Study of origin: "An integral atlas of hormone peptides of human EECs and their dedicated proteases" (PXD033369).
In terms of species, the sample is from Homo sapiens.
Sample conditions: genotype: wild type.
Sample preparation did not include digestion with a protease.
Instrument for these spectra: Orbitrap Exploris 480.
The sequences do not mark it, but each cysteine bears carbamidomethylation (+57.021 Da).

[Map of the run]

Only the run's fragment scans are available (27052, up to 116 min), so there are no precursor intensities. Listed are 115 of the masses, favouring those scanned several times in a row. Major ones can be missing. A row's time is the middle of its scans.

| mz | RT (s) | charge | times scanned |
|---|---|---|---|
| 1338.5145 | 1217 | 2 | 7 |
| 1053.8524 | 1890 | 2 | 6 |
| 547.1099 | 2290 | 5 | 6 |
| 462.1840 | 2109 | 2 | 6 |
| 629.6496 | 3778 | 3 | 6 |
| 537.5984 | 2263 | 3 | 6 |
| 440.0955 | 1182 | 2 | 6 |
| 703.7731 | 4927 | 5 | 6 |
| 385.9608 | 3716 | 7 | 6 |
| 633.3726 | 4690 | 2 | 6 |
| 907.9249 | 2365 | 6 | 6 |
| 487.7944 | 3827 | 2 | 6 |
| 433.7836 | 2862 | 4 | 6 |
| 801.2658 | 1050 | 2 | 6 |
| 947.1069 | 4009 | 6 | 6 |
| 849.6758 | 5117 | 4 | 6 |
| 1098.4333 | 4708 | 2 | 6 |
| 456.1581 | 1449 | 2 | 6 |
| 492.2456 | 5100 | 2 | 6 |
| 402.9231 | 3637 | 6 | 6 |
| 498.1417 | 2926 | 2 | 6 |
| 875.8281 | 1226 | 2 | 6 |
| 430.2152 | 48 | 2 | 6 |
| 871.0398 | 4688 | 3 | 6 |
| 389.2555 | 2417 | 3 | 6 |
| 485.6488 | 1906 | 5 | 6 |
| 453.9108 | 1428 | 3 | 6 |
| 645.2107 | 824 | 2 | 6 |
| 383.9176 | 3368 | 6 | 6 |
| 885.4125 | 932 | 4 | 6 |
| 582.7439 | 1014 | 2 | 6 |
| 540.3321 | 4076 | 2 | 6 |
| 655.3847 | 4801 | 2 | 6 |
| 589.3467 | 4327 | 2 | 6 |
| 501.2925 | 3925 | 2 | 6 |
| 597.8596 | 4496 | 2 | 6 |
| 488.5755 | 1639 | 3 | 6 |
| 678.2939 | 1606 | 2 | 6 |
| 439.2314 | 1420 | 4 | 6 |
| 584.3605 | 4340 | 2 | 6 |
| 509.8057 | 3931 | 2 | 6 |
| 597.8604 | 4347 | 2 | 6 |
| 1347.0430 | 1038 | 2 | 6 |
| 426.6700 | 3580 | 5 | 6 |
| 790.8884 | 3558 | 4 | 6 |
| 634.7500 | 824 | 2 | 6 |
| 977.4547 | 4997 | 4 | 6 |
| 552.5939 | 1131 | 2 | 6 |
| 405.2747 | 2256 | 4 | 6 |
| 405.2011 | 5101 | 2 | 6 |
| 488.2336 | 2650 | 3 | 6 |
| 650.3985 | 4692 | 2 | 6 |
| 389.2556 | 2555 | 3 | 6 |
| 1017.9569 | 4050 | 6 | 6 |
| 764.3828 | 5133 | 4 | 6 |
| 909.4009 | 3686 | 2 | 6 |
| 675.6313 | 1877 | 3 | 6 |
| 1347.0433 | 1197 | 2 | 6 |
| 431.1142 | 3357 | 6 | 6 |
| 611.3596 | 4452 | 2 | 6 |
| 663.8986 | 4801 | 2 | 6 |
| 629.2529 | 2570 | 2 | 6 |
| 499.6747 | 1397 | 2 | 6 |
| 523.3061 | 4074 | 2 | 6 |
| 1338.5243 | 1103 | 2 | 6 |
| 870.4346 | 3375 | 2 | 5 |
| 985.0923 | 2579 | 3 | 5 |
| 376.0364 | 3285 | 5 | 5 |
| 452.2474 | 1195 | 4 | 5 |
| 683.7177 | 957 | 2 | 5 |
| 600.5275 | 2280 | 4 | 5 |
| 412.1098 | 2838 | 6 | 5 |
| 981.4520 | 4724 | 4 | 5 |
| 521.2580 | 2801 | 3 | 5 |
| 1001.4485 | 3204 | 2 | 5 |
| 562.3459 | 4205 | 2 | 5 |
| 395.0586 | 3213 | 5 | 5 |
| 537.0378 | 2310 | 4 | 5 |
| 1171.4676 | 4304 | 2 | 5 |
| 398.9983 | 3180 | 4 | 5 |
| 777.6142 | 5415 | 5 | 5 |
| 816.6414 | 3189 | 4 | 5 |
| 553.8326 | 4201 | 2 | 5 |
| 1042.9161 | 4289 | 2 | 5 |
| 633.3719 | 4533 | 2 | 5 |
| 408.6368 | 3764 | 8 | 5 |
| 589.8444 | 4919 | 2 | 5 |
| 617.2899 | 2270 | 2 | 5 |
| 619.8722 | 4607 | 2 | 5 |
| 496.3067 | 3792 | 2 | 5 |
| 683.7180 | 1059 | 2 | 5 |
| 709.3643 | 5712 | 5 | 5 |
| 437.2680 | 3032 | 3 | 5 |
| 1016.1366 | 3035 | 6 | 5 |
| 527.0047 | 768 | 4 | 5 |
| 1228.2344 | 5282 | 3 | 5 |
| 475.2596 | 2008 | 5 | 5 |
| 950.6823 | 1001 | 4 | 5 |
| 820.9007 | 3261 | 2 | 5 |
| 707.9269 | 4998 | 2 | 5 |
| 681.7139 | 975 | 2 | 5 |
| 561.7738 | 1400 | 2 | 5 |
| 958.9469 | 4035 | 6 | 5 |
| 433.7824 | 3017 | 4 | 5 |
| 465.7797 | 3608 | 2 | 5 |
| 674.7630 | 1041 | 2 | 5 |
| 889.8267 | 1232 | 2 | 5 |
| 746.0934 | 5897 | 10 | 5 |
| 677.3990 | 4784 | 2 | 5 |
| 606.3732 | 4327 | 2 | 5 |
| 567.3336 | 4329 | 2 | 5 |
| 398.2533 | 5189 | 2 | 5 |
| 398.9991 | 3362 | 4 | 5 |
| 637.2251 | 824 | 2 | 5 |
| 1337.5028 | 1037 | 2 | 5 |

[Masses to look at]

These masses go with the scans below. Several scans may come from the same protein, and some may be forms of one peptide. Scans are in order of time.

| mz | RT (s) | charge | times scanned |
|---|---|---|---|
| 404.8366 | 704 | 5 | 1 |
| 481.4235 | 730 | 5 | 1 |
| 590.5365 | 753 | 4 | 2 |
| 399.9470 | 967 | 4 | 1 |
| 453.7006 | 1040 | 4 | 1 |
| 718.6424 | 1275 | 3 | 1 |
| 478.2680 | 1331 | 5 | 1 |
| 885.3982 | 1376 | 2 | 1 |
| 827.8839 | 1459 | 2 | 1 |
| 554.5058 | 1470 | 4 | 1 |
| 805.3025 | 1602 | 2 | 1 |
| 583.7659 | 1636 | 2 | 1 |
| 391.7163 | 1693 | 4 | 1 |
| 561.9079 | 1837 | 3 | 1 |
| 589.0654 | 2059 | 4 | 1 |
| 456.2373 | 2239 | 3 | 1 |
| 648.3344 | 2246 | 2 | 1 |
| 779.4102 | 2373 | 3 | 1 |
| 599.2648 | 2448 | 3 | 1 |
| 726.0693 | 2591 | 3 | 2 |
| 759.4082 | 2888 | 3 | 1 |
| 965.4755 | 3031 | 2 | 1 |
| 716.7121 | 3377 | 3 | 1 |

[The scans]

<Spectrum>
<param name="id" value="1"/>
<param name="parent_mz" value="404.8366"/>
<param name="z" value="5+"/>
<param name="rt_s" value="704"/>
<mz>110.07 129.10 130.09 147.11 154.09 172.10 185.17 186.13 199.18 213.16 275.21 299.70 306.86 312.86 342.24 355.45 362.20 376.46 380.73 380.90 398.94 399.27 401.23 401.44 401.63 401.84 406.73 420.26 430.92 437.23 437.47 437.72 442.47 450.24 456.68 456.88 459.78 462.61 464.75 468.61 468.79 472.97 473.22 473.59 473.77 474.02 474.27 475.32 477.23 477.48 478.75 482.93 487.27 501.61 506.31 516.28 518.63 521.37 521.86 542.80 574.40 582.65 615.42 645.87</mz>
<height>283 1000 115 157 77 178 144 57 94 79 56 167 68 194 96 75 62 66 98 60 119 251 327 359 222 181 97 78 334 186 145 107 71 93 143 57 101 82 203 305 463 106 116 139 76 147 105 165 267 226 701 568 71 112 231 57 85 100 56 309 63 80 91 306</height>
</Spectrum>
Assigned peaks: 147.11 y1 +K; 275.21 y2 +K; 475.32 y4 +TV; 574.40 y5 +V; 420.26 y8(2+) +GAH; 468.79 y9(2+) +P; 312.86 y9(3+); 406.73 b7(2+); 450.24 b8(2+) +S; 478.75 b9(2+) +G; 542.80 b10(2+) +K; 362.20 b10(3+); 482.93 b14(3+); 582.65 b17(3+) +VTV; 129.10 y1-18; 130.09 y1-17; 459.78 y9-18(2+); 401.23 p-18(5+); 401.44 p-17(5+); 110.07 Imm-H; 401.63 p-17(5+) M+1; 401.84 p-17(5+) M+2
Proposed peptides:
1) RAVAREESGKPGAHVTVKK (very strong)

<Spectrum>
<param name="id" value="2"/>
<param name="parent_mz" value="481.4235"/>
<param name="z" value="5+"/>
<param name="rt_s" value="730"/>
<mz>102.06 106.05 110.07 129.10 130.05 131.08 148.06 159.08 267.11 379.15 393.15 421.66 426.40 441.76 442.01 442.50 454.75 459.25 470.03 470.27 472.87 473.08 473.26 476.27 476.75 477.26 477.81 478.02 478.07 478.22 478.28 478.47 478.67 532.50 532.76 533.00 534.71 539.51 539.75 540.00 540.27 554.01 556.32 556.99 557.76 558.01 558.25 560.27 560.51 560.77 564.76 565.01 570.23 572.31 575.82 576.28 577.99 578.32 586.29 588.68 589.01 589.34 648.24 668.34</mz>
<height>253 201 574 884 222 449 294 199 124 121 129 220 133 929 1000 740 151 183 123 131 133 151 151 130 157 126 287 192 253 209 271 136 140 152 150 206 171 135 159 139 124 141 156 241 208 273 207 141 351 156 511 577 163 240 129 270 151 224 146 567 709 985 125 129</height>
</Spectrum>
Assigned peaks: 148.06 y1 +E; 576.28 y9(2+); 668.34 y11(2+) +AL; 540.27 y14(3+) +GPE; 267.11 b2 +HE; 648.24 b5 +EHD; 393.15 b6(2+) +H; 421.66 b7(2+) +G; 534.71 b9(2+) +PE; 570.23 b10(2+) +A; 130.05 y1-18; 477.81 p-18(5+); 478.02 p-17(5+); 102.06 Imm-E; 110.07 Imm-H; 478.22 p-17(5+) M+1
Proposed peptides:
1) HEEHDHGPEALHRQHRGMTE (strong)

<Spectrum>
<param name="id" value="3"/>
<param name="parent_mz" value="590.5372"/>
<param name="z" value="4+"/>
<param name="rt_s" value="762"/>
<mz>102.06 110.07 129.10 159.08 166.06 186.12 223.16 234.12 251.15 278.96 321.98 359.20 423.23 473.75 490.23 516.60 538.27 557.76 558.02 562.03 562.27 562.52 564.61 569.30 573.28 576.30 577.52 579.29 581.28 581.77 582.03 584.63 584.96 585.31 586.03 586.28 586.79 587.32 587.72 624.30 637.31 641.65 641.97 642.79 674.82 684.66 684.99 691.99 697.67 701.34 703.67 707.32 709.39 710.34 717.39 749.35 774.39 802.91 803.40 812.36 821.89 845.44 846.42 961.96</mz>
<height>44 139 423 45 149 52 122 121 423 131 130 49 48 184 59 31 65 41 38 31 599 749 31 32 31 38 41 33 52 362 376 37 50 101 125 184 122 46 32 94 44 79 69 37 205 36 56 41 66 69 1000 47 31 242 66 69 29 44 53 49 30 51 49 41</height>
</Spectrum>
Assigned peaks: 490.23 y4; 717.39 y6 +KV; 359.20 y6(2+); 423.23 y8(2+) +GA; 473.75 y9(2+) +T; 538.27 y10(2+) +E; 624.30 y12(2+) +GD; 674.82 y13(2+) +T; 710.34 y14(2+) +A; 774.39 y15(2+) +K; 516.60 y15(3+); 802.91 y16(2+) +G; 846.42 y17(2+) +S; 564.61 y17(3+); 961.96 y20(2+) +GSS; 641.65 y20(3+); 684.66 y21(3+) +E; 703.67 y22(3+) +G; 749.35 y23(3+) +H; 562.27 y23(4+); 251.15 b2 +LH; 581.28 b6; 812.36 b9 +SSG; 642.79 b14(2+); 707.32 b15(2+) +E; 586.79 y11-18(2+); 701.34 y14-18(2+); 223.16 a2; 586.03 p-18(4+); 586.28 p-17(4+); 159.08 int(TG); 186.12 int(GK); 102.06 Imm-E; 110.07 Imm-H; 562.52 y23(4+) M+1; 684.99 y21(3+) M+1
Proposed peptides:
1) LHGEGSSSGKATGDETGAKVERAD (very strong)

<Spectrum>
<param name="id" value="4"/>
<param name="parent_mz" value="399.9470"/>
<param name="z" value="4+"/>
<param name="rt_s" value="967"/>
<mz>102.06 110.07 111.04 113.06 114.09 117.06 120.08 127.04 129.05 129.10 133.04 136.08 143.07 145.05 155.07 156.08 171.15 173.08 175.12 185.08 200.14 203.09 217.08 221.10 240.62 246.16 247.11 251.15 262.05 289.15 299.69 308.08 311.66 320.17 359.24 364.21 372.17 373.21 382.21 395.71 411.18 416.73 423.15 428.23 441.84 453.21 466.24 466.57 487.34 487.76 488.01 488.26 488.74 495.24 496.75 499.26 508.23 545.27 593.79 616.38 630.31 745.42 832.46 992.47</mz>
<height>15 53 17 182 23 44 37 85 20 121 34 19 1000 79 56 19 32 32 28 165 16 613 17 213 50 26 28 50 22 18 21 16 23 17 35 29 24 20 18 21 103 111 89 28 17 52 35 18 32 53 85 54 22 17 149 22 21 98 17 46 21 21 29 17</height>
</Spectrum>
Assigned peaks: 175.12 y1 +R; 246.16 y2 +A; 359.24 y3 +L; 487.34 y4 +K; 616.38 y5 +E; 745.42 y6 +E; 373.21 y6(2+); 832.46 y7 +S; 416.73 y7(2+); 992.47 y8 +C; 496.75 y8(2+); 545.27 y9(2+) +P; 593.79 y10(2+) +P; 495.24 y12(3+) +HC; 251.15 b2 +IH; 411.18 b3 +C; 508.23 b4 +P; 299.69 y5-18(2+); 364.21 y6-18(2+); 102.06 Imm-E; 110.07 Imm-H; 133.04 Imm-C(cam)
Proposed peptides:
1) IHCPPCSEEKLAR (very strong)

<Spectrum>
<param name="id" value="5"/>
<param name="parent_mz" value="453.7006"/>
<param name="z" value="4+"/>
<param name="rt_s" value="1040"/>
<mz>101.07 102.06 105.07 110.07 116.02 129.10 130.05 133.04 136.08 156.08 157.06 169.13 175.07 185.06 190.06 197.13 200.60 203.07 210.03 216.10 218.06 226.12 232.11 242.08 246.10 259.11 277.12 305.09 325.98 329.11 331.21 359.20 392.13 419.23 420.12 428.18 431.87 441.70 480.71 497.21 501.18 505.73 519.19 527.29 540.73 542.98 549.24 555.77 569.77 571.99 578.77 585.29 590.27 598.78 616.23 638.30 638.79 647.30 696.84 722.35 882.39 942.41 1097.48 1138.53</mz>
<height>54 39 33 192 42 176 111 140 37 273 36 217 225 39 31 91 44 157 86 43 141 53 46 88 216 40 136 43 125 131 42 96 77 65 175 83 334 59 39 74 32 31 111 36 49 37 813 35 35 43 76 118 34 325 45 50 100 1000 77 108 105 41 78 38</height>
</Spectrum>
Assigned peaks: 156.08 y1 +H; 585.29 y4 +CRL; 722.35 y5 +H; 882.39 y6 +C; 441.70 y6(2+); 505.73 y7(2+) +Q; 1097.48 y8 +S; 549.24 y8(2+); 598.78 y9(2+) +V; 647.30 y10(2+) +P; 431.87 y10(3+); 696.84 y11(2+) +V; 203.07 b2 +DS; 420.12 b4 +GC; 519.19 b5 +V; 497.21 y7-17(2+); 540.73 y8-17(2+); 590.27 y9-17(2+); 638.30 y10-18(2+); 638.79 y10-17(2+); 185.06 b2-18; 242.08 b3-18; 501.18 b5-18; 175.07 a2; 392.13 a4; 169.13 int(VP-28); 190.06 int(GC-28); 197.13 int(VP); 216.10 int(SQ); 218.06 int(GC); 305.09 int(SGC); 101.07 Imm-Q; 110.07 Imm-H; 133.04 Imm-C(cam)
Proposed peptides:
1) DSGCVPVSQCHCRLH (very strong)

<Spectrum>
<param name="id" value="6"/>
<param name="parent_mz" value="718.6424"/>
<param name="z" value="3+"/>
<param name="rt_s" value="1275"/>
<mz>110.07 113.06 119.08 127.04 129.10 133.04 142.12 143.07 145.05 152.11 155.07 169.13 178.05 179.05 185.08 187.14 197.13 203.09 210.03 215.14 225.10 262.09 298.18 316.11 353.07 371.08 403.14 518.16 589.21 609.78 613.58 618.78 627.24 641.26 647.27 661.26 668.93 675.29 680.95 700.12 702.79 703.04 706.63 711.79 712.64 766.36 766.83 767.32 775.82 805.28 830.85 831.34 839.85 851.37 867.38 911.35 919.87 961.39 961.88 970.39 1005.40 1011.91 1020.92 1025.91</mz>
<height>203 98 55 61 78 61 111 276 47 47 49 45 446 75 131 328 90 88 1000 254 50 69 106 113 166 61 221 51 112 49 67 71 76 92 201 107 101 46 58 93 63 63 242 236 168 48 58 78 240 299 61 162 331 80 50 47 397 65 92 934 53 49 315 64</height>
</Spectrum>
Assigned peaks: 179.05 y1 +C; 316.11 y2 +H; 403.14 y3 +S; 518.16 y4 +D; 589.21 y5 +A; 805.28 y7 +SE; 1005.40 y9 +SL; 711.79 y12(2+) +TCR; 775.82 y13(2+) +Q; 839.85 y14(2+) +Q; 919.87 y15(2+) +C; 613.58 y15(3+); 970.39 y16(2+) +T; 647.27 y16(3+); 1020.92 y17(2+) +T; 680.95 y17(3+); 215.14 b2 +LT; 618.78 b10(2+); 702.79 y12-18(2+); 767.32 y13-17(2+); 830.85 y14-18(2+); 831.34 y14-17(2+); 911.35 y15-17(2+); 961.39 y16-18(2+); 961.88 y16-17(2+); 1011.91 y17-18(2+); 197.13 b2-18; 298.18 b3-18; 609.78 b10-18(2+); 867.38 b15-18(2+); 187.14 a2; 712.64 p-18(3+); 225.10 int(SH); 262.09 int(TC); 110.07 Imm-H; 133.04 Imm-C(cam)
Proposed peptides:
1) LTTCQQTCRSLSEADSHC (very strong)

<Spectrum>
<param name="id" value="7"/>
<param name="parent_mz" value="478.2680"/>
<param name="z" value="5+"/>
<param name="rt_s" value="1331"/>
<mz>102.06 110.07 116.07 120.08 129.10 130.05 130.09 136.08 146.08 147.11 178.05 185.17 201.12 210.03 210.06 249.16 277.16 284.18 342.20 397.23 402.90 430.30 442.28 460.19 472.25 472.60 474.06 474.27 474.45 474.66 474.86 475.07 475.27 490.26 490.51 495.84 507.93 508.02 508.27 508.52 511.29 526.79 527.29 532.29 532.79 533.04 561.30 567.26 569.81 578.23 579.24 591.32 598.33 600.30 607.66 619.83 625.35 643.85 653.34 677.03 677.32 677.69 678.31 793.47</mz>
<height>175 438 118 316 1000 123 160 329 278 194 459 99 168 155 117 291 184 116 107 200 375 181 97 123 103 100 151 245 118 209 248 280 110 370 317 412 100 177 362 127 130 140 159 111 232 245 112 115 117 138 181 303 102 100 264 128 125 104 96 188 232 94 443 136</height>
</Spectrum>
Assigned peaks: 147.11 y1 +K; 430.30 y4 +AVL; 284.18 y5(2+) +H; 793.47 y7 +PE; 397.23 y7(2+); 511.29 y9(2+) +DL; 402.90 y11(3+) +GK; 625.35 b5; 526.79 b9(2+); 591.32 b10(2+) +E; 619.83 b11(2+) +G; 532.29 b14(3+) +KDL; 607.66 b16(3+) +PE; 653.34 b17(3+) +H; 677.03 b18(3+) +A; 129.10 y1-18; 130.09 y1-17; 474.66 p-18(5+); 474.86 p-17(5+); 102.06 Imm-E; 110.07 Imm-H; 475.07 p-17(5+) M+1; 475.27 p-17(5+) M+2; 527.29 b9(2+) M+1
Proposed peptides:
1) [Gln->pyro-Glu]-QRTQKKAEVEGKDLPEHAVLK (very strong)

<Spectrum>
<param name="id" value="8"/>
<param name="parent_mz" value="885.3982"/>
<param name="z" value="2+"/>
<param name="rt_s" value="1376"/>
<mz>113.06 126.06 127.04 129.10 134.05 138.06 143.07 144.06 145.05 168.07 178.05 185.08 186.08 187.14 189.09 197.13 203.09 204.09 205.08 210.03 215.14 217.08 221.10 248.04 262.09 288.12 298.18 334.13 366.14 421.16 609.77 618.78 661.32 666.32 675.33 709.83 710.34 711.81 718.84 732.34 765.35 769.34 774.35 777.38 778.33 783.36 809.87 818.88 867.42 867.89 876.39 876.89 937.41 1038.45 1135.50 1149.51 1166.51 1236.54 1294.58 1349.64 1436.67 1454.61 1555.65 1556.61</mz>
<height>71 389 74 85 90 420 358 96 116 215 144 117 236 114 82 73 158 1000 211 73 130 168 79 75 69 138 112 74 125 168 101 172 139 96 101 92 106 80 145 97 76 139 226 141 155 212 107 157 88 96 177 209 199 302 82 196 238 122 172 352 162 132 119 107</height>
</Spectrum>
Relative to scan 6, this peptide measures about 384.12 Da lighter. Shared peaks include scan 6's b2 and b10(2+). Moved by the same mass, divided by the ion's charge: scan 6's y5 to 205.08 (y2 here), y7 to 421.16 (y4 here), y16(2+) to 778.33 (y13(2+) here).
Assigned peaks: 134.05 y1 +D; 205.08 y2 +A; 334.13 y3 +E; 421.16 y4 +S; 777.38 y7 +RSL; 937.41 y8 +C; 1038.45 y9 +T; 1166.51 y10 +Q; 1294.58 y11 +Q; 1454.61 y12 +C; 1555.65 y13 +T; 778.33 y13(2+); 215.14 b2 +LT; 732.34 b6; 1149.51 b9 +TCR; 1236.54 b10 +S; 618.78 b10(2+); 1349.64 b11 +L; 675.33 b11(2+); 1436.67 b12 +S; 718.84 b12(2+); 783.36 b13(2+) +E; 818.88 b14(2+) +A; 197.13 b2-18; 298.18 b3-18; 609.77 b10-18(2+); 666.32 b11-18(2+); 709.83 b12-18(2+); 774.35 b13-18(2+); 809.87 b14-18(2+); 187.14 a2; 876.39 p-18(2+); 876.89 p-17(2+); 189.09 int(SE-28); 217.08 int(SE); 262.09 int(TC); 288.12 int(SEA); 710.34 b12-18(2+) M+1
Proposed peptides:
1) LTTCQQTCRSLSEAD (very strong)

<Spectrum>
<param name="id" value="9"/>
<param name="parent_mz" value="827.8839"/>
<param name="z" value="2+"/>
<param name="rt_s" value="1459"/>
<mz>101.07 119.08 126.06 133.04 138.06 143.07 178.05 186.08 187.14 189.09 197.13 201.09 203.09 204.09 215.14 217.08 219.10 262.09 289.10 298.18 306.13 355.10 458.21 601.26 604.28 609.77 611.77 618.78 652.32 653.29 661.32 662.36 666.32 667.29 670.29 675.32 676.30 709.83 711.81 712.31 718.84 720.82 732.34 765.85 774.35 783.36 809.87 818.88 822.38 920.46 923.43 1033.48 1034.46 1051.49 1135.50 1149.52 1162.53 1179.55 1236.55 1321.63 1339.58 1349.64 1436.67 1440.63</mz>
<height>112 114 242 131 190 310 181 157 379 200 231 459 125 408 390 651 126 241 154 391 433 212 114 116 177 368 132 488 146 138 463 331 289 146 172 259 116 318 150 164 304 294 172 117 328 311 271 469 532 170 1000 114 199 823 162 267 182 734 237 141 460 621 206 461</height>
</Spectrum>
Compared with scan 8, this peptide measures about 115.03 Da lighter. Shared peaks include that scan's b9, b10, b10(2+), b11, b11(2+), b12, b12(2+) and b13(2+). Moved by the same mass: that scan's y3 to 219.10 (y2 here), y4 to 306.13 (y3 here), y7 to 662.36 (y6 here), y8 to 822.38 (y7 here), y9 to 923.43 (y8 here).
Assigned peaks: 219.10 y2 +EA; 306.13 y3 +S; 662.36 y6 +RSL; 822.38 y7 +C; 923.43 y8 +T; 1051.49 y9 +Q; 1179.55 y10 +Q; 1339.58 y11 +C; 670.29 y11(2+); 1440.63 y12 +T; 720.82 y12(2+); 215.14 b2 +LT; 604.28 b5 +TCQ; 732.34 b6 +Q; 1149.52 b9 +TCR; 1236.55 b10 +S; 618.78 b10(2+); 1349.64 b11 +L; 675.32 b11(2+); 1436.67 b12 +S; 718.84 b12(2+); 783.36 b13(2+) +E; 201.09 y2-18; 1033.48 y9-18; 1034.46 y9-17; 1162.53 y10-17; 711.81 y12-18(2+); 197.13 b2-18; 298.18 b3-18; 458.21 b4-18; 609.77 b10-18(2+); 666.32 b11-18(2+); 709.83 b12-18(2+); 774.35 b13-18(2+); 187.14 a2; 1321.63 a11; 818.88 p-18(2+); 189.09 int(SE-28); 217.08 int(SE); 262.09 int(TC); 289.10 int(CQ); 101.07 Imm-Q; 133.04 Imm-C(cam); 712.31 y12-18(2+) M+1
Proposed peptides:
1) LTTCQQTCRSLSEA (very strong)

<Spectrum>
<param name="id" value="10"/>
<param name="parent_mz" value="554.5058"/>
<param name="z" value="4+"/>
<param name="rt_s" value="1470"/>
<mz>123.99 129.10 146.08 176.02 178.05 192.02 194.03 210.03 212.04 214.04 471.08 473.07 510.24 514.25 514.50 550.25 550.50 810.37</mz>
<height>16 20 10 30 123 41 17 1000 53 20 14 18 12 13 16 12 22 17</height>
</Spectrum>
Assigned peaks: 810.37 b14-17(2+); 550.25 p-17(4+); 550.50 p-17(4+) M+1
Proposed peptides:
1) KQCHPALDGQRGKCWCVD (weak)

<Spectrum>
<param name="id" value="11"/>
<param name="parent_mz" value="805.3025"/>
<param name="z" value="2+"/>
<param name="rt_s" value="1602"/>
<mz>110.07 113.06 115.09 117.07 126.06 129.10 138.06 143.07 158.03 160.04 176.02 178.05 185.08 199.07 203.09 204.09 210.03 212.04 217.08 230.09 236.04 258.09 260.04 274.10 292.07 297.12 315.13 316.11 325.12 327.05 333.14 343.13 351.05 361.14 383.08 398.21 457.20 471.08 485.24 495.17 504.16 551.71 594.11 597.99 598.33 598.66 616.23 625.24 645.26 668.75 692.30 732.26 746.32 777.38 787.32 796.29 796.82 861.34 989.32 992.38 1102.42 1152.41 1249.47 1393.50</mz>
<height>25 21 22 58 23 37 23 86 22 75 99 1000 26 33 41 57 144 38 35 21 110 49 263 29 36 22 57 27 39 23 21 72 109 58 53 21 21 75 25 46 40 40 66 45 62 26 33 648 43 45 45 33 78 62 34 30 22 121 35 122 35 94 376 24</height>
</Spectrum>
Assigned peaks: 398.21 y3 +HLE; 485.24 y4 +S; 645.26 y5 +C; 746.32 y6 +T; 861.34 y7 +D; 992.38 y8 +M; 1152.41 y9 +C; 1249.47 y10 +P; 625.24 y10(2+); 668.75 y11(2+) +S; 217.08 b2 +ES; 274.10 b3 +G; 361.14 b4 +S; 616.23 y10-18(2+); 199.07 b2-18; 343.13 b4-18; 333.14 a4; 796.29 p-18(2+); 504.16 int(PCMD); 110.07 Imm-H
Proposed peptides:
1) ESGSPCMDTCSHLE (very strong)

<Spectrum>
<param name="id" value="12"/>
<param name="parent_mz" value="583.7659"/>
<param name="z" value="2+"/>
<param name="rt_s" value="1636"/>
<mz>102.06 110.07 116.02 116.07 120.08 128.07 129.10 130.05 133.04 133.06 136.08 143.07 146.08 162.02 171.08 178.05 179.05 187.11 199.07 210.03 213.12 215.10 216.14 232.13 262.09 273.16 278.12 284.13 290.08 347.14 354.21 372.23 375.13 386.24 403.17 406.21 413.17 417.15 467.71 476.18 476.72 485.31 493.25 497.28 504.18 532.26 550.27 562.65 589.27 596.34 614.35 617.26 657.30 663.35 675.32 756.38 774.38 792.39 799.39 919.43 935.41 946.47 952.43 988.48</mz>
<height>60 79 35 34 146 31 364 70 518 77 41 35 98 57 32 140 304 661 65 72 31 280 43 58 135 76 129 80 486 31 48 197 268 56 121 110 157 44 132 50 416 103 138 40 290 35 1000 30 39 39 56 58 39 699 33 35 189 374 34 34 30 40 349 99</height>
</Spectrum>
Assigned peaks: 179.05 y1 +C; 278.12 y2 +V; 406.21 y3 +K; 493.25 y4 +S; 550.27 y5 +G; 663.35 y6 +I; 792.39 y7 +E; 952.43 y8 +C; 476.72 y8(2+); 215.10 b2 +DV; 375.13 b3 +C; 504.18 b4 +E; 617.26 b5 +I; 988.48 b9; 532.26 y5-18; 774.38 y7-18; 467.71 y8-18(2+); 187.11 a2; 347.14 a3; 476.18 a4; 589.27 a5; 216.14 int(SK); 262.09 int(CE-28); 273.16 int(GSK); 290.08 int(CE); 372.23 int(GSKV); 386.24 int(IGSK); 403.17 int(CEI); 102.06 Imm-E; 133.04 Imm-C(cam)
Proposed peptides:
1) DVCEIGSKVC (very strong)

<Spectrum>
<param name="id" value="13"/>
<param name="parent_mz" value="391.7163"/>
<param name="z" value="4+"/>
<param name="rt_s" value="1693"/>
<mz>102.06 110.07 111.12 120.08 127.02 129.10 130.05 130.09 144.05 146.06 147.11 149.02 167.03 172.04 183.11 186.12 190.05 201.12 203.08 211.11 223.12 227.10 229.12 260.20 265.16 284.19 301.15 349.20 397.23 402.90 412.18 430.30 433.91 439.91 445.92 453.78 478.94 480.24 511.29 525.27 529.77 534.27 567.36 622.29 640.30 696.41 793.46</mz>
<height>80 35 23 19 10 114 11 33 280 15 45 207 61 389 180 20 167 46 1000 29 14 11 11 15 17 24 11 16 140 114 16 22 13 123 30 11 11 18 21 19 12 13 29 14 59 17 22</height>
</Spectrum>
Against scan 7, the neutral mass is about 823.47 Da lighter. Shared peaks include scan 7's y1, y4, y5(2+), y7, y7(2+), y9(2+) and y11(3+).
Assigned peaks: 147.11 y1 +K; 260.20 y2 +L; 430.30 y4 +AV; 567.36 y5 +H; 284.19 y5(2+); 696.41 y6 +E; 793.46 y7 +P; 397.23 y7(2+); 265.16 y7(3+); 453.78 y8(2+) +L; 511.29 y9(2+) +D; 402.90 y11(3+) +GK; 445.92 y12(3+) +E; 478.94 y13(3+) +V; 229.12 b2 +EV; 129.10 y1-18; 130.09 y1-17; 211.11 b2-18; 525.27 b5-18; 640.30 b6-18; 102.06 a1; 201.12 a2; 301.15 int(GKD); 534.27 int(PEHAV); 110.07 Imm-H
Proposed peptides:
1) EVEGKDLPEHAVLK (very strong)

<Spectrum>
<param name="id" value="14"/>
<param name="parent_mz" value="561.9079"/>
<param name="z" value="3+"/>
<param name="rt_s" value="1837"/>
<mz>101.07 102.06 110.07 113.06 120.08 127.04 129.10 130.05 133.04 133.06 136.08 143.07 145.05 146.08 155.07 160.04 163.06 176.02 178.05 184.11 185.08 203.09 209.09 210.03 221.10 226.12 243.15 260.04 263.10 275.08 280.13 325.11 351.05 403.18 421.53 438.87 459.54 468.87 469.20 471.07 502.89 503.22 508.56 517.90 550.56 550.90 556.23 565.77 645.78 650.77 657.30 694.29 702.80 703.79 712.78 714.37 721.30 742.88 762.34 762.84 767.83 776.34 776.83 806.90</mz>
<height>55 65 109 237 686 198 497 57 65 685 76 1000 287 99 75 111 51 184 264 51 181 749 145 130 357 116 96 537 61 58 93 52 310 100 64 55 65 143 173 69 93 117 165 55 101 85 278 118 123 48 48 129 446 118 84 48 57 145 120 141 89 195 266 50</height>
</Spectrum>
Assigned peaks: 133.06 y1 +N; 280.13 y2 +F; 721.30 y10(2+); 243.15 b2 +NK; 403.18 b3 +C; 565.77 b8(2+); 645.78 b9(2+) +C; 702.80 b10(2+) +N; 776.34 b11(2+) +F; 263.10 y2-17; 712.78 y10-17(2+); 776.83 y11-17(2+); 226.12 b2-17; 694.29 b10-17(2+); 767.83 b11-17(2+); 556.23 p-17(3+); 102.06 Imm-E; 110.07 Imm-H; 120.08 Imm-F; 133.04 Imm-C(cam)
Proposed peptides:
1) NKCWKFEHCNFN (strong)

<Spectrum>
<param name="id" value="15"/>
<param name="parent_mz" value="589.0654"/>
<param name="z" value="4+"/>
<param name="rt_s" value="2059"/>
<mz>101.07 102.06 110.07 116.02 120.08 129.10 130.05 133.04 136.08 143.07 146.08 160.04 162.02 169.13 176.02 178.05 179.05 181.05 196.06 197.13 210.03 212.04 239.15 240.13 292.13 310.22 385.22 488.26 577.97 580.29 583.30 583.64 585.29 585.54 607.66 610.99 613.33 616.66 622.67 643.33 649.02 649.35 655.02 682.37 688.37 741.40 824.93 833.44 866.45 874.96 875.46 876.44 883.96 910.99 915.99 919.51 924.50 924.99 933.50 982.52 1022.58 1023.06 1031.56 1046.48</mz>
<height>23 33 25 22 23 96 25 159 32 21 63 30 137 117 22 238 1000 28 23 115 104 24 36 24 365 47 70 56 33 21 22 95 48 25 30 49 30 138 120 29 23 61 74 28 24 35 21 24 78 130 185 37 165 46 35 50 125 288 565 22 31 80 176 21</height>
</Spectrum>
Assigned peaks: 179.05 y1 +C; 292.13 y2 +L; 488.26 y4 +PV; 688.37 y6 +TV; 385.22 b3 +QKQ; 924.50 b8; 833.44 b16(2+); 883.96 b17(2+) +T; 933.50 b18(2+) +V; 622.67 b18(3+); 655.02 b19(3+) +P; 1031.56 b20(2+) +V; 741.40 y7-18; 239.15 b2-18; 240.13 b2-17; 120.08 b2-18(2+); 824.93 b16-17(2+); 874.96 b17-18(2+); 875.46 b17-17(2+); 924.99 b18-17(2+); 1023.06 b20-17(2+); 101.07 a1; 169.13 int(VP-28); 197.13 int(VP); 310.22 int(PVL); 102.06 Imm-E; 133.04 Imm-C(cam)
Proposed peptides:
1) QKQPEKNAGPTARTSATVPVLC (strong)

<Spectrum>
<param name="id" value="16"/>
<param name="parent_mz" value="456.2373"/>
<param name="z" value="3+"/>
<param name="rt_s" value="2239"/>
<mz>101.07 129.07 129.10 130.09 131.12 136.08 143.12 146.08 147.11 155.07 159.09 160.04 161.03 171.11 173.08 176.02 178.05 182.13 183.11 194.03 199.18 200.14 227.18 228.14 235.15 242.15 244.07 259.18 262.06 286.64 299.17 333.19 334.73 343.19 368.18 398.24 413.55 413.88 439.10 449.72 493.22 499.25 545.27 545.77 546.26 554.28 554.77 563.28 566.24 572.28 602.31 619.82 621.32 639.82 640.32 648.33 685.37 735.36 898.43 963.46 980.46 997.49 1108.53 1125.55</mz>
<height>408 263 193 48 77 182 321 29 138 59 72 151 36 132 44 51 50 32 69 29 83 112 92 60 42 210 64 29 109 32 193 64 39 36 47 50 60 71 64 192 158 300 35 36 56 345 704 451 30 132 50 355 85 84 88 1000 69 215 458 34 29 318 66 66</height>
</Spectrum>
Assigned peaks: 147.11 y1 +K; 333.19 y2 +W; 493.22 y3 +C; 621.32 y4 +K; 735.36 y5 +N; 368.18 y5(2+); 898.43 y6 +Y; 449.72 y6(2+); 997.49 y7 +V; 499.25 y7(2+); 1125.55 y8 +Q; 563.28 y8(2+); 619.82 y9(2+) +L; 413.55 y9(3+); 648.33 y10(2+) +G; 129.07 b2 +AG; 242.15 b3 +L; 129.10 y1-18; 130.09 y1-17; 1108.53 y8-17; 554.77 y8-17(2+); 639.82 y10-17(2+); 101.07 a2; 143.12 int(GL-28); 171.11 int(GL); 200.14 int(QV-28); 228.14 int(QV); 299.17 int(GLQ); 398.24 int(GLQV); 566.24 int(YNKC); 136.08 Imm-Y; 159.09 Imm-W; 413.88 y9(3+) M+1; 640.32 y10-17(2+) M+1
Proposed peptides:
1) AGLQVYNKCWK (very strong)

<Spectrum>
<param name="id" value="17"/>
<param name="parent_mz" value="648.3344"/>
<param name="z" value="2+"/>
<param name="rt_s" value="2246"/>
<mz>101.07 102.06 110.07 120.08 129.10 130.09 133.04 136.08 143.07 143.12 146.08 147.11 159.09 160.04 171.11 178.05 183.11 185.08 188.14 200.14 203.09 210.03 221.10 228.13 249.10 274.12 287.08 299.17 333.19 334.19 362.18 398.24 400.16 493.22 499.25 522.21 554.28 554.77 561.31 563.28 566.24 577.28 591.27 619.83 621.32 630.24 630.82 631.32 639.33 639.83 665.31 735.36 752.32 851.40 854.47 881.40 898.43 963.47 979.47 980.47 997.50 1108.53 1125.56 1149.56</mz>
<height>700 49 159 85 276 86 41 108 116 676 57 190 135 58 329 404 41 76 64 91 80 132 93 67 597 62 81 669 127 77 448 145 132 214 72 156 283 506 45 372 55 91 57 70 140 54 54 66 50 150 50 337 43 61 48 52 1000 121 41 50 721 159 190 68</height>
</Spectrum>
Compared with scan 16, this peptide measures about 71.04 Da lighter. Recurring here: that scan's y4, y5, y6, y7, y7(2+), y8, y8(2+) and y9(2+). Moved by the same mass: that scan's b3 to 171.11 (b2 here).
Assigned peaks: 147.11 y1 +K; 333.19 y2 +W; 493.22 y3 +C; 621.32 y4 +K; 735.36 y5 +N; 898.43 y6 +Y; 997.50 y7 +V; 499.25 y7(2+); 1125.56 y8 +Q; 563.28 y8(2+); 619.83 y9(2+) +L; 171.11 b2 +GL; 299.17 b3 +Q; 398.24 b4 +V; 561.31 b5 +Y; 963.47 b8 +NKC; 1149.56 b9 +W; 129.10 y1-18; 130.09 y1-17; 881.40 y6-17; 980.47 y7-17; 1108.53 y8-17; 554.77 y8-17(2+); 143.12 a2; 639.33 p-18(2+); 639.83 p-17(2+); 200.14 int(QV-28); 228.13 int(QV); 566.24 int(YNKC); 101.07 Imm-Q; 133.04 Imm-C(cam); 136.08 Imm-Y; 159.09 Imm-W
Proposed peptides:
1) GLQVYNKCWK (very strong)

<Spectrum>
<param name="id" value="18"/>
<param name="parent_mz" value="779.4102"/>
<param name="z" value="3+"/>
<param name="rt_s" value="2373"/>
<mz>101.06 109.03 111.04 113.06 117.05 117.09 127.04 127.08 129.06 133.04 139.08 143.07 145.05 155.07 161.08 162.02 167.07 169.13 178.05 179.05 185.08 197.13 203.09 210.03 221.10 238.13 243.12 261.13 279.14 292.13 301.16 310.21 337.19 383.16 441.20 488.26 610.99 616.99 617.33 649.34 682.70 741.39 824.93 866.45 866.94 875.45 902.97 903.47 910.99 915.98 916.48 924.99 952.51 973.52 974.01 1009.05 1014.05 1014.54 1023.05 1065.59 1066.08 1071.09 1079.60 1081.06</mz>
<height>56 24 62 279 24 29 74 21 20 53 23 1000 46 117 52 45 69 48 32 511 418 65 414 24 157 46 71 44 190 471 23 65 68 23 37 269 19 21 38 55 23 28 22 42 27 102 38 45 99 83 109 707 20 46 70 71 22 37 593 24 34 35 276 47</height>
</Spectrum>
Compared with scan 15, this peptide measures about 17.02 Da lighter. Recurring here: that scan's y1, y2 and y4. Shifted by that mass, divided by the ion's charge: scan 15's b16(2+) to 824.93, b17(2+) to 875.45, b18(2+) to 924.99, b20(2+) to 1023.05.
Assigned peaks: 179.05 y1 +C; 292.13 y2 +L; 488.26 y4 +PV; 617.33 b12(2+); 824.93 b16(2+); 875.45 b17(2+) +T; 924.99 b18(2+) +V; 973.52 b19(2+) +P; 1023.05 b20(2+) +V; 1079.60 b21(2+) +L; 866.45 b17-18(2+); 866.94 b17-17(2+); 915.98 b18-18(2+); 916.48 b18-17(2+); 1014.05 b20-18(2+); 1014.54 b20-17(2+); 1071.09 b21-17(2+); 169.13 int(VP-28); 197.13 int(VP); 310.21 int(PVL); 133.04 Imm-C(cam); 974.01 b19(2+) M+1
Proposed peptides:
1) [Gln->pyro-Glu]-QKQPEKNAGPTARTSATVPVLC (strong)

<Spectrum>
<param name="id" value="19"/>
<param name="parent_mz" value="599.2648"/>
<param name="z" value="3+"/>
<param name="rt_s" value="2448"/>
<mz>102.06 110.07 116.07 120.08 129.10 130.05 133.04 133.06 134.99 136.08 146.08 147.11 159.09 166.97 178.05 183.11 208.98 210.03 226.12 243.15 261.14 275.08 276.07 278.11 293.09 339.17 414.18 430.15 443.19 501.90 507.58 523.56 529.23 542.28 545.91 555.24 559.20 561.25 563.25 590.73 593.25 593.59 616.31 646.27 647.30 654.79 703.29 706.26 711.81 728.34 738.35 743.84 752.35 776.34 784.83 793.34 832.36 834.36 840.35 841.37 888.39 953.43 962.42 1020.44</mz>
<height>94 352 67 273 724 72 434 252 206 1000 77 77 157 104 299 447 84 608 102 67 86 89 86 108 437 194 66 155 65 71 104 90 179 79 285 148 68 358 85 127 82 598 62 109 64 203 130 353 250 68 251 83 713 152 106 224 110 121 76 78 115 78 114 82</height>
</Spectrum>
Assigned peaks: 133.06 y1 +N; 293.09 y2 +C; 430.15 y3 +H; 559.20 y4 +E; 706.26 y5 +F; 834.36 y6 +K; 1020.44 y7 +W; 654.79 y9(2+) +KC; 711.81 y10(2+) +N; 793.34 y11(2+) +Y; 529.23 y11(3+); 616.31 b5; 776.34 b6 +C; 962.42 b7 +W; 752.35 b11(2+); 832.36 b12(2+) +C; 275.08 y2-18; 276.07 y2-17; 646.27 y9-17(2+); 703.29 y10-17(2+); 784.83 y11-17(2+); 183.11 a2; 593.59 p-17(3+); 243.15 int(NK); 278.11 int(YN); 414.18 int(FEH); 542.28 int(KFEH); 102.06 Imm-E; 110.07 Imm-H; 120.08 Imm-F; 133.04 Imm-C(cam); 136.08 Imm-Y; 159.09 Imm-W
Proposed peptides:
1) [Gln->pyro-Glu]-QVYNKCWKFEHCN (very strong)

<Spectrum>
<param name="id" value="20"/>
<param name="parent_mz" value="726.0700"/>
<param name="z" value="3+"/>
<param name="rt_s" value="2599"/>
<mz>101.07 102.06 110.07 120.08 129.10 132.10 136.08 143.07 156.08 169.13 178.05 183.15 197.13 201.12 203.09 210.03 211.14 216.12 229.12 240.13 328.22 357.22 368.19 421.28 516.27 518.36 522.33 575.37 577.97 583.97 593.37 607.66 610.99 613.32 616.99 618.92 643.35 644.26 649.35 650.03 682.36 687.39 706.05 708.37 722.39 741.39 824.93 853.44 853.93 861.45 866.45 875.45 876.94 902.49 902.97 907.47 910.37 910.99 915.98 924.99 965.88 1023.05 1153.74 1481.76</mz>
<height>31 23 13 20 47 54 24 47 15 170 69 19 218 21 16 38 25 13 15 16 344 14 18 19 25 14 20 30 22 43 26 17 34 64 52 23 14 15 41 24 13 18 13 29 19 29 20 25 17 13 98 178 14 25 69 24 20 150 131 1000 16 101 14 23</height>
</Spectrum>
Relative to scan 18, the neutral mass is about 160.02 Da lighter. Shared peaks include that scan's b16(2+), b17(2+), b18(2+) and b20(2+).
Assigned peaks: 132.10 y1 +L; 328.22 y3 +PV; 240.13 b2 +[Gln->pyro-Glu]-QK; 368.19 b3 +Q; 722.39 b6 +PEK; 907.47 b8 +NA; 824.93 b16(2+); 875.45 b17(2+) +T; 924.99 b18(2+) +V; 1023.05 b20(2+) +PV; 866.45 b17-18(2+); 915.98 b18-18(2+); 169.13 int(VP-28); 197.13 int(VP); 201.12 int(TV); 101.07 Imm-Q; 102.06 Imm-E
Proposed peptides:
1) [Gln->pyro-Glu]-QKQPEKNAGPTARTSATVPVL (strong)

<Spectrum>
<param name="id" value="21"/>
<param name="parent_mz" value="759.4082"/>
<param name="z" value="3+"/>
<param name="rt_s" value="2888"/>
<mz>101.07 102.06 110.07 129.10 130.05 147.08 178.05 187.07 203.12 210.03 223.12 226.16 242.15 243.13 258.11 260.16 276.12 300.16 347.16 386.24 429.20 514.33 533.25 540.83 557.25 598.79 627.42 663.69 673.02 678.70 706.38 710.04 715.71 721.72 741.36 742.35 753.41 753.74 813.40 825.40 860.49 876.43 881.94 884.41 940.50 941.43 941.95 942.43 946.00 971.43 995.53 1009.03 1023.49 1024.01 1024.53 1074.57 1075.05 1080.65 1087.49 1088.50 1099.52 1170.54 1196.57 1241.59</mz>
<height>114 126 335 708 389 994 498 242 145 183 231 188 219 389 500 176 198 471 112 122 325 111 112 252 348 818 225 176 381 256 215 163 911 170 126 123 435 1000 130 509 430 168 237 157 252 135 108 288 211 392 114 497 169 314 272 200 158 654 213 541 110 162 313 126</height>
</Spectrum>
Assigned peaks: 260.16 y2 +QL; 557.25 y4 +CH; 971.43 y8; 1099.52 y9 +K; 1196.57 y10 +P; 598.79 y10(2+); 825.40 y15(2+); 881.94 y16(2+) +L; 946.00 y17(2+) +K; 995.53 y18(2+) +V; 1074.57 y20(2+) +TG; 386.24 b4; 514.33 b5 +K; 627.42 b6 +L; 1080.65 b11; 540.83 b11(2+); 860.49 b17(2+); 940.50 b18(2+) +C; 1009.03 b19(2+) +H; 242.15 y2-18; 243.13 y2-17; 753.41 p-18(3+); 753.74 p-17(3+); 226.16 int(PK); 101.07 Imm-Q; 102.06 Imm-E; 110.07 Imm-H
Proposed peptides:
1) KTGVKLPGGLEPKGELDCHQL (very strong)
Probable second peptide in the scan: DALEPEDLSQAAEQ (2+), giving 147.08 y1; 187.07 b2; 276.12 y2; 300.16 b3; 347.16 y3; 429.20 b4; 1087.49 y10

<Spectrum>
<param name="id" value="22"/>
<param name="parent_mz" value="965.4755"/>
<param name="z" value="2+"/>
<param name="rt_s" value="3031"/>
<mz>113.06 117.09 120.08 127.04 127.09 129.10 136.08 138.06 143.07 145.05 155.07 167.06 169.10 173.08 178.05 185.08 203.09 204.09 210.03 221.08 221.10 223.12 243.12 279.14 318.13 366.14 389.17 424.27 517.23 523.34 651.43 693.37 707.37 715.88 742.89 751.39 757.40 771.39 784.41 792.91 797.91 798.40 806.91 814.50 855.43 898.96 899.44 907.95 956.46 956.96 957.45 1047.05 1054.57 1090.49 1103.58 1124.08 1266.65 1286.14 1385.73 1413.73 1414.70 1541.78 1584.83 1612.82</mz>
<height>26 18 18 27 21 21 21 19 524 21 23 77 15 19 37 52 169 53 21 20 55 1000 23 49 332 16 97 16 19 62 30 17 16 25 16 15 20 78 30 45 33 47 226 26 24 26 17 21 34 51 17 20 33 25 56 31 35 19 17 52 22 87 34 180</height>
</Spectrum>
Assigned peaks: 221.08 y2 +SD; 318.13 y3 +P; 389.17 y4 +A; 517.23 y5 +Q; 424.27 b4; 523.34 b5 +V; 651.43 b6 +K; 814.50 b7 +Y; 1103.58 b10 +SSD; 1266.65 b11 +Y; 1413.73 b12 +F; 707.37 b12(2+); 1541.78 b13 +Q; 771.39 b13(2+); 1612.82 b14 +A; 806.91 b14(2+); 855.43 b15(2+) +P; 898.96 b16(2+) +S; 797.91 b14-18(2+); 798.40 b14-17(2+); 1385.73 a12; 1584.83 a14; 956.46 p-18(2+); 956.96 p-17(2+); 120.08 Imm-F; 136.08 Imm-Y
Proposed peptides:
1) RGPLVKYSSDYFQAPSD (very strong)

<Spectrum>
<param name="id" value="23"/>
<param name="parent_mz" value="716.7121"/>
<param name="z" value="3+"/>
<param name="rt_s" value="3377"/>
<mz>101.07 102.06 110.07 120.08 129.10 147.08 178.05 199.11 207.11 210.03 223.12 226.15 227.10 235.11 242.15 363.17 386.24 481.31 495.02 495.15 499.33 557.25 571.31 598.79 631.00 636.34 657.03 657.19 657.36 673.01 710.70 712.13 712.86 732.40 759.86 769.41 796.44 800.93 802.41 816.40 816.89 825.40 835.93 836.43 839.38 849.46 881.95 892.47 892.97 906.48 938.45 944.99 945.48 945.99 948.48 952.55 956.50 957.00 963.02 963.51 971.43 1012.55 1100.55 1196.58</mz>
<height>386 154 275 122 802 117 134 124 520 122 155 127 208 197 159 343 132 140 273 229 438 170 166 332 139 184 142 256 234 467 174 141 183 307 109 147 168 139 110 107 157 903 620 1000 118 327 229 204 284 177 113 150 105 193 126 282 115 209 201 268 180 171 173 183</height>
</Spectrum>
Compared with scan 21, the neutral mass is about 128.09 Da lighter. The peaks in common include scan 21's y4, y8, y10, y10(2+), y15(2+), y16(2+) and y17(2+). Shifted by that mass, divided by the ion's charge: that scan's b5 to 386.24 (b4 here), b6 to 499.33 (b5 here), b11 to 952.55 (b10 here), b17(2+) to 796.44 (b16(2+) here), b19(2+) to 944.99 (b18(2+) here).
Assigned peaks: 557.25 y4; 971.43 y8; 1196.58 y10 +PK; 598.79 y10(2+); 825.40 y15(2+); 881.95 y16(2+) +L; 945.99 y17(2+) +K; 631.00 y17(3+); 386.24 b4; 499.33 b5 +L; 952.55 b10; 796.44 b16(2+); 944.99 b18(2+) +CH; 242.15 y2-18; 816.40 y15-18(2+); 816.89 y15-17(2+); 481.31 b5-18; 710.70 p-18(3+); 101.07 Imm-Q; 102.06 Imm-E; 110.07 Imm-H
Proposed peptides:
1) TGVKLPGGLEPKGELDCHQL (strong)

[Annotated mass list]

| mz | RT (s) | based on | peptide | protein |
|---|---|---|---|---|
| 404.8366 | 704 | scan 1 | RAVAREESGKPGAHVTVKK | HNRNPA2B1 |
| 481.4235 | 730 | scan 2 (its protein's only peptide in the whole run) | HEEHDHGPEALHRQHRGMTE | SLC39A10 (rests on one peptide) |
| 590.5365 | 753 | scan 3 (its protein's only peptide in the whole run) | LHGEGSSSGKATGDETGAKVERAD | RPS3A (rests on one peptide) |
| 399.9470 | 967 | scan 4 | IHCPPCSEEKLAR | IGFBP4 |
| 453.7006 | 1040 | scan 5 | DSGCVPVSQCHCRLH | MUC2 |
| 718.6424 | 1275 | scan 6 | LTTCQQTCRSLSEADSHC | MUC2 |
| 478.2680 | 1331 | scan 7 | [Gln->pyro-Glu]-QRTQKKAEVEGKDLPEHAVLK | HNRNPU |
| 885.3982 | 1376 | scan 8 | LTTCQQTCRSLSEAD | MUC2 |
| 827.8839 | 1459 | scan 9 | LTTCQQTCRSLSEA | MUC2 |
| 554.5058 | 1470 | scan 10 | KQCHPALDGQRGKCWCVD (uncertain) | IGFBP4, if the peptide is right |
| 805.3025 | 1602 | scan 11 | ESGSPCMDTCSHLE | MUC2 |
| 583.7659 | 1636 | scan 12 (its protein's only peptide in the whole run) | DVCEIGSKVC | PPA1 (rests on one peptide) |
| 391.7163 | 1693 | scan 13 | EVEGKDLPEHAVLK | HNRNPU |
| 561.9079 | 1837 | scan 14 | NKCWKFEHCNFN | CD59 |
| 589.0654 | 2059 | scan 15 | QKQPEKNAGPTARTSATVPVLC | CXCL16 |
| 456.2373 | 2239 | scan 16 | AGLQVYNKCWK | CD59 |
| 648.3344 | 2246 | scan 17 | GLQVYNKCWK | CD59 |
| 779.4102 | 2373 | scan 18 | [Gln->pyro-Glu]-QKQPEKNAGPTARTSATVPVLC | CXCL16 |
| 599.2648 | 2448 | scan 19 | [Gln->pyro-Glu]-QVYNKCWKFEHCN | CD59 |
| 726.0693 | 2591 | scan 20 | [Gln->pyro-Glu]-QKQPEKNAGPTARTSATVPVL | CXCL16 |
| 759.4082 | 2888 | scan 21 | KTGVKLPGGLEPKGELDCHQL | IGFBP4 |
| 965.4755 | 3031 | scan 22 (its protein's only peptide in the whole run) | RGPLVKYSSDYFQAPSD | LGALS3BP (rests on one peptide) |
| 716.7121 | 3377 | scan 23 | TGVKLPGGLEPKGELDCHQL | IGFBP4 |

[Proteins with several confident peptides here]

- Scans 4, 21 and 23: 3 peptides of Insulin-like growth factor-binding protein 4 (IGFBP4, P22692). These scans cover residues 25-37 and 232-252 of its 258 residues. Scan 10 may belong here too.
- Scans 5, 6, 8, 9 and 11: 5 peptides of Mucin-2 (MUC2, Q02817). These scans cover residues 303-316, 342-356 and 671-688 of its 5289 residues.
- Scans 7 and 13: 2 peptides of Heterogeneous nuclear ribonucleoprotein U (HNRNPU, Q00839). These scans cover residues 615-635 of its 825 residues.
- Scans 14, 16, 17 and 19: 4 peptides of CD59 glycoprotein (CD59, P13987). These scans cover residues 56-73 of its 128 residues.
- Scans 15, 18 and 20: 2 peptides of C-X-C motif chemokine 16 (CXCL16, Q9H2A7). These scans cover residues 189-210 of its 254 residues.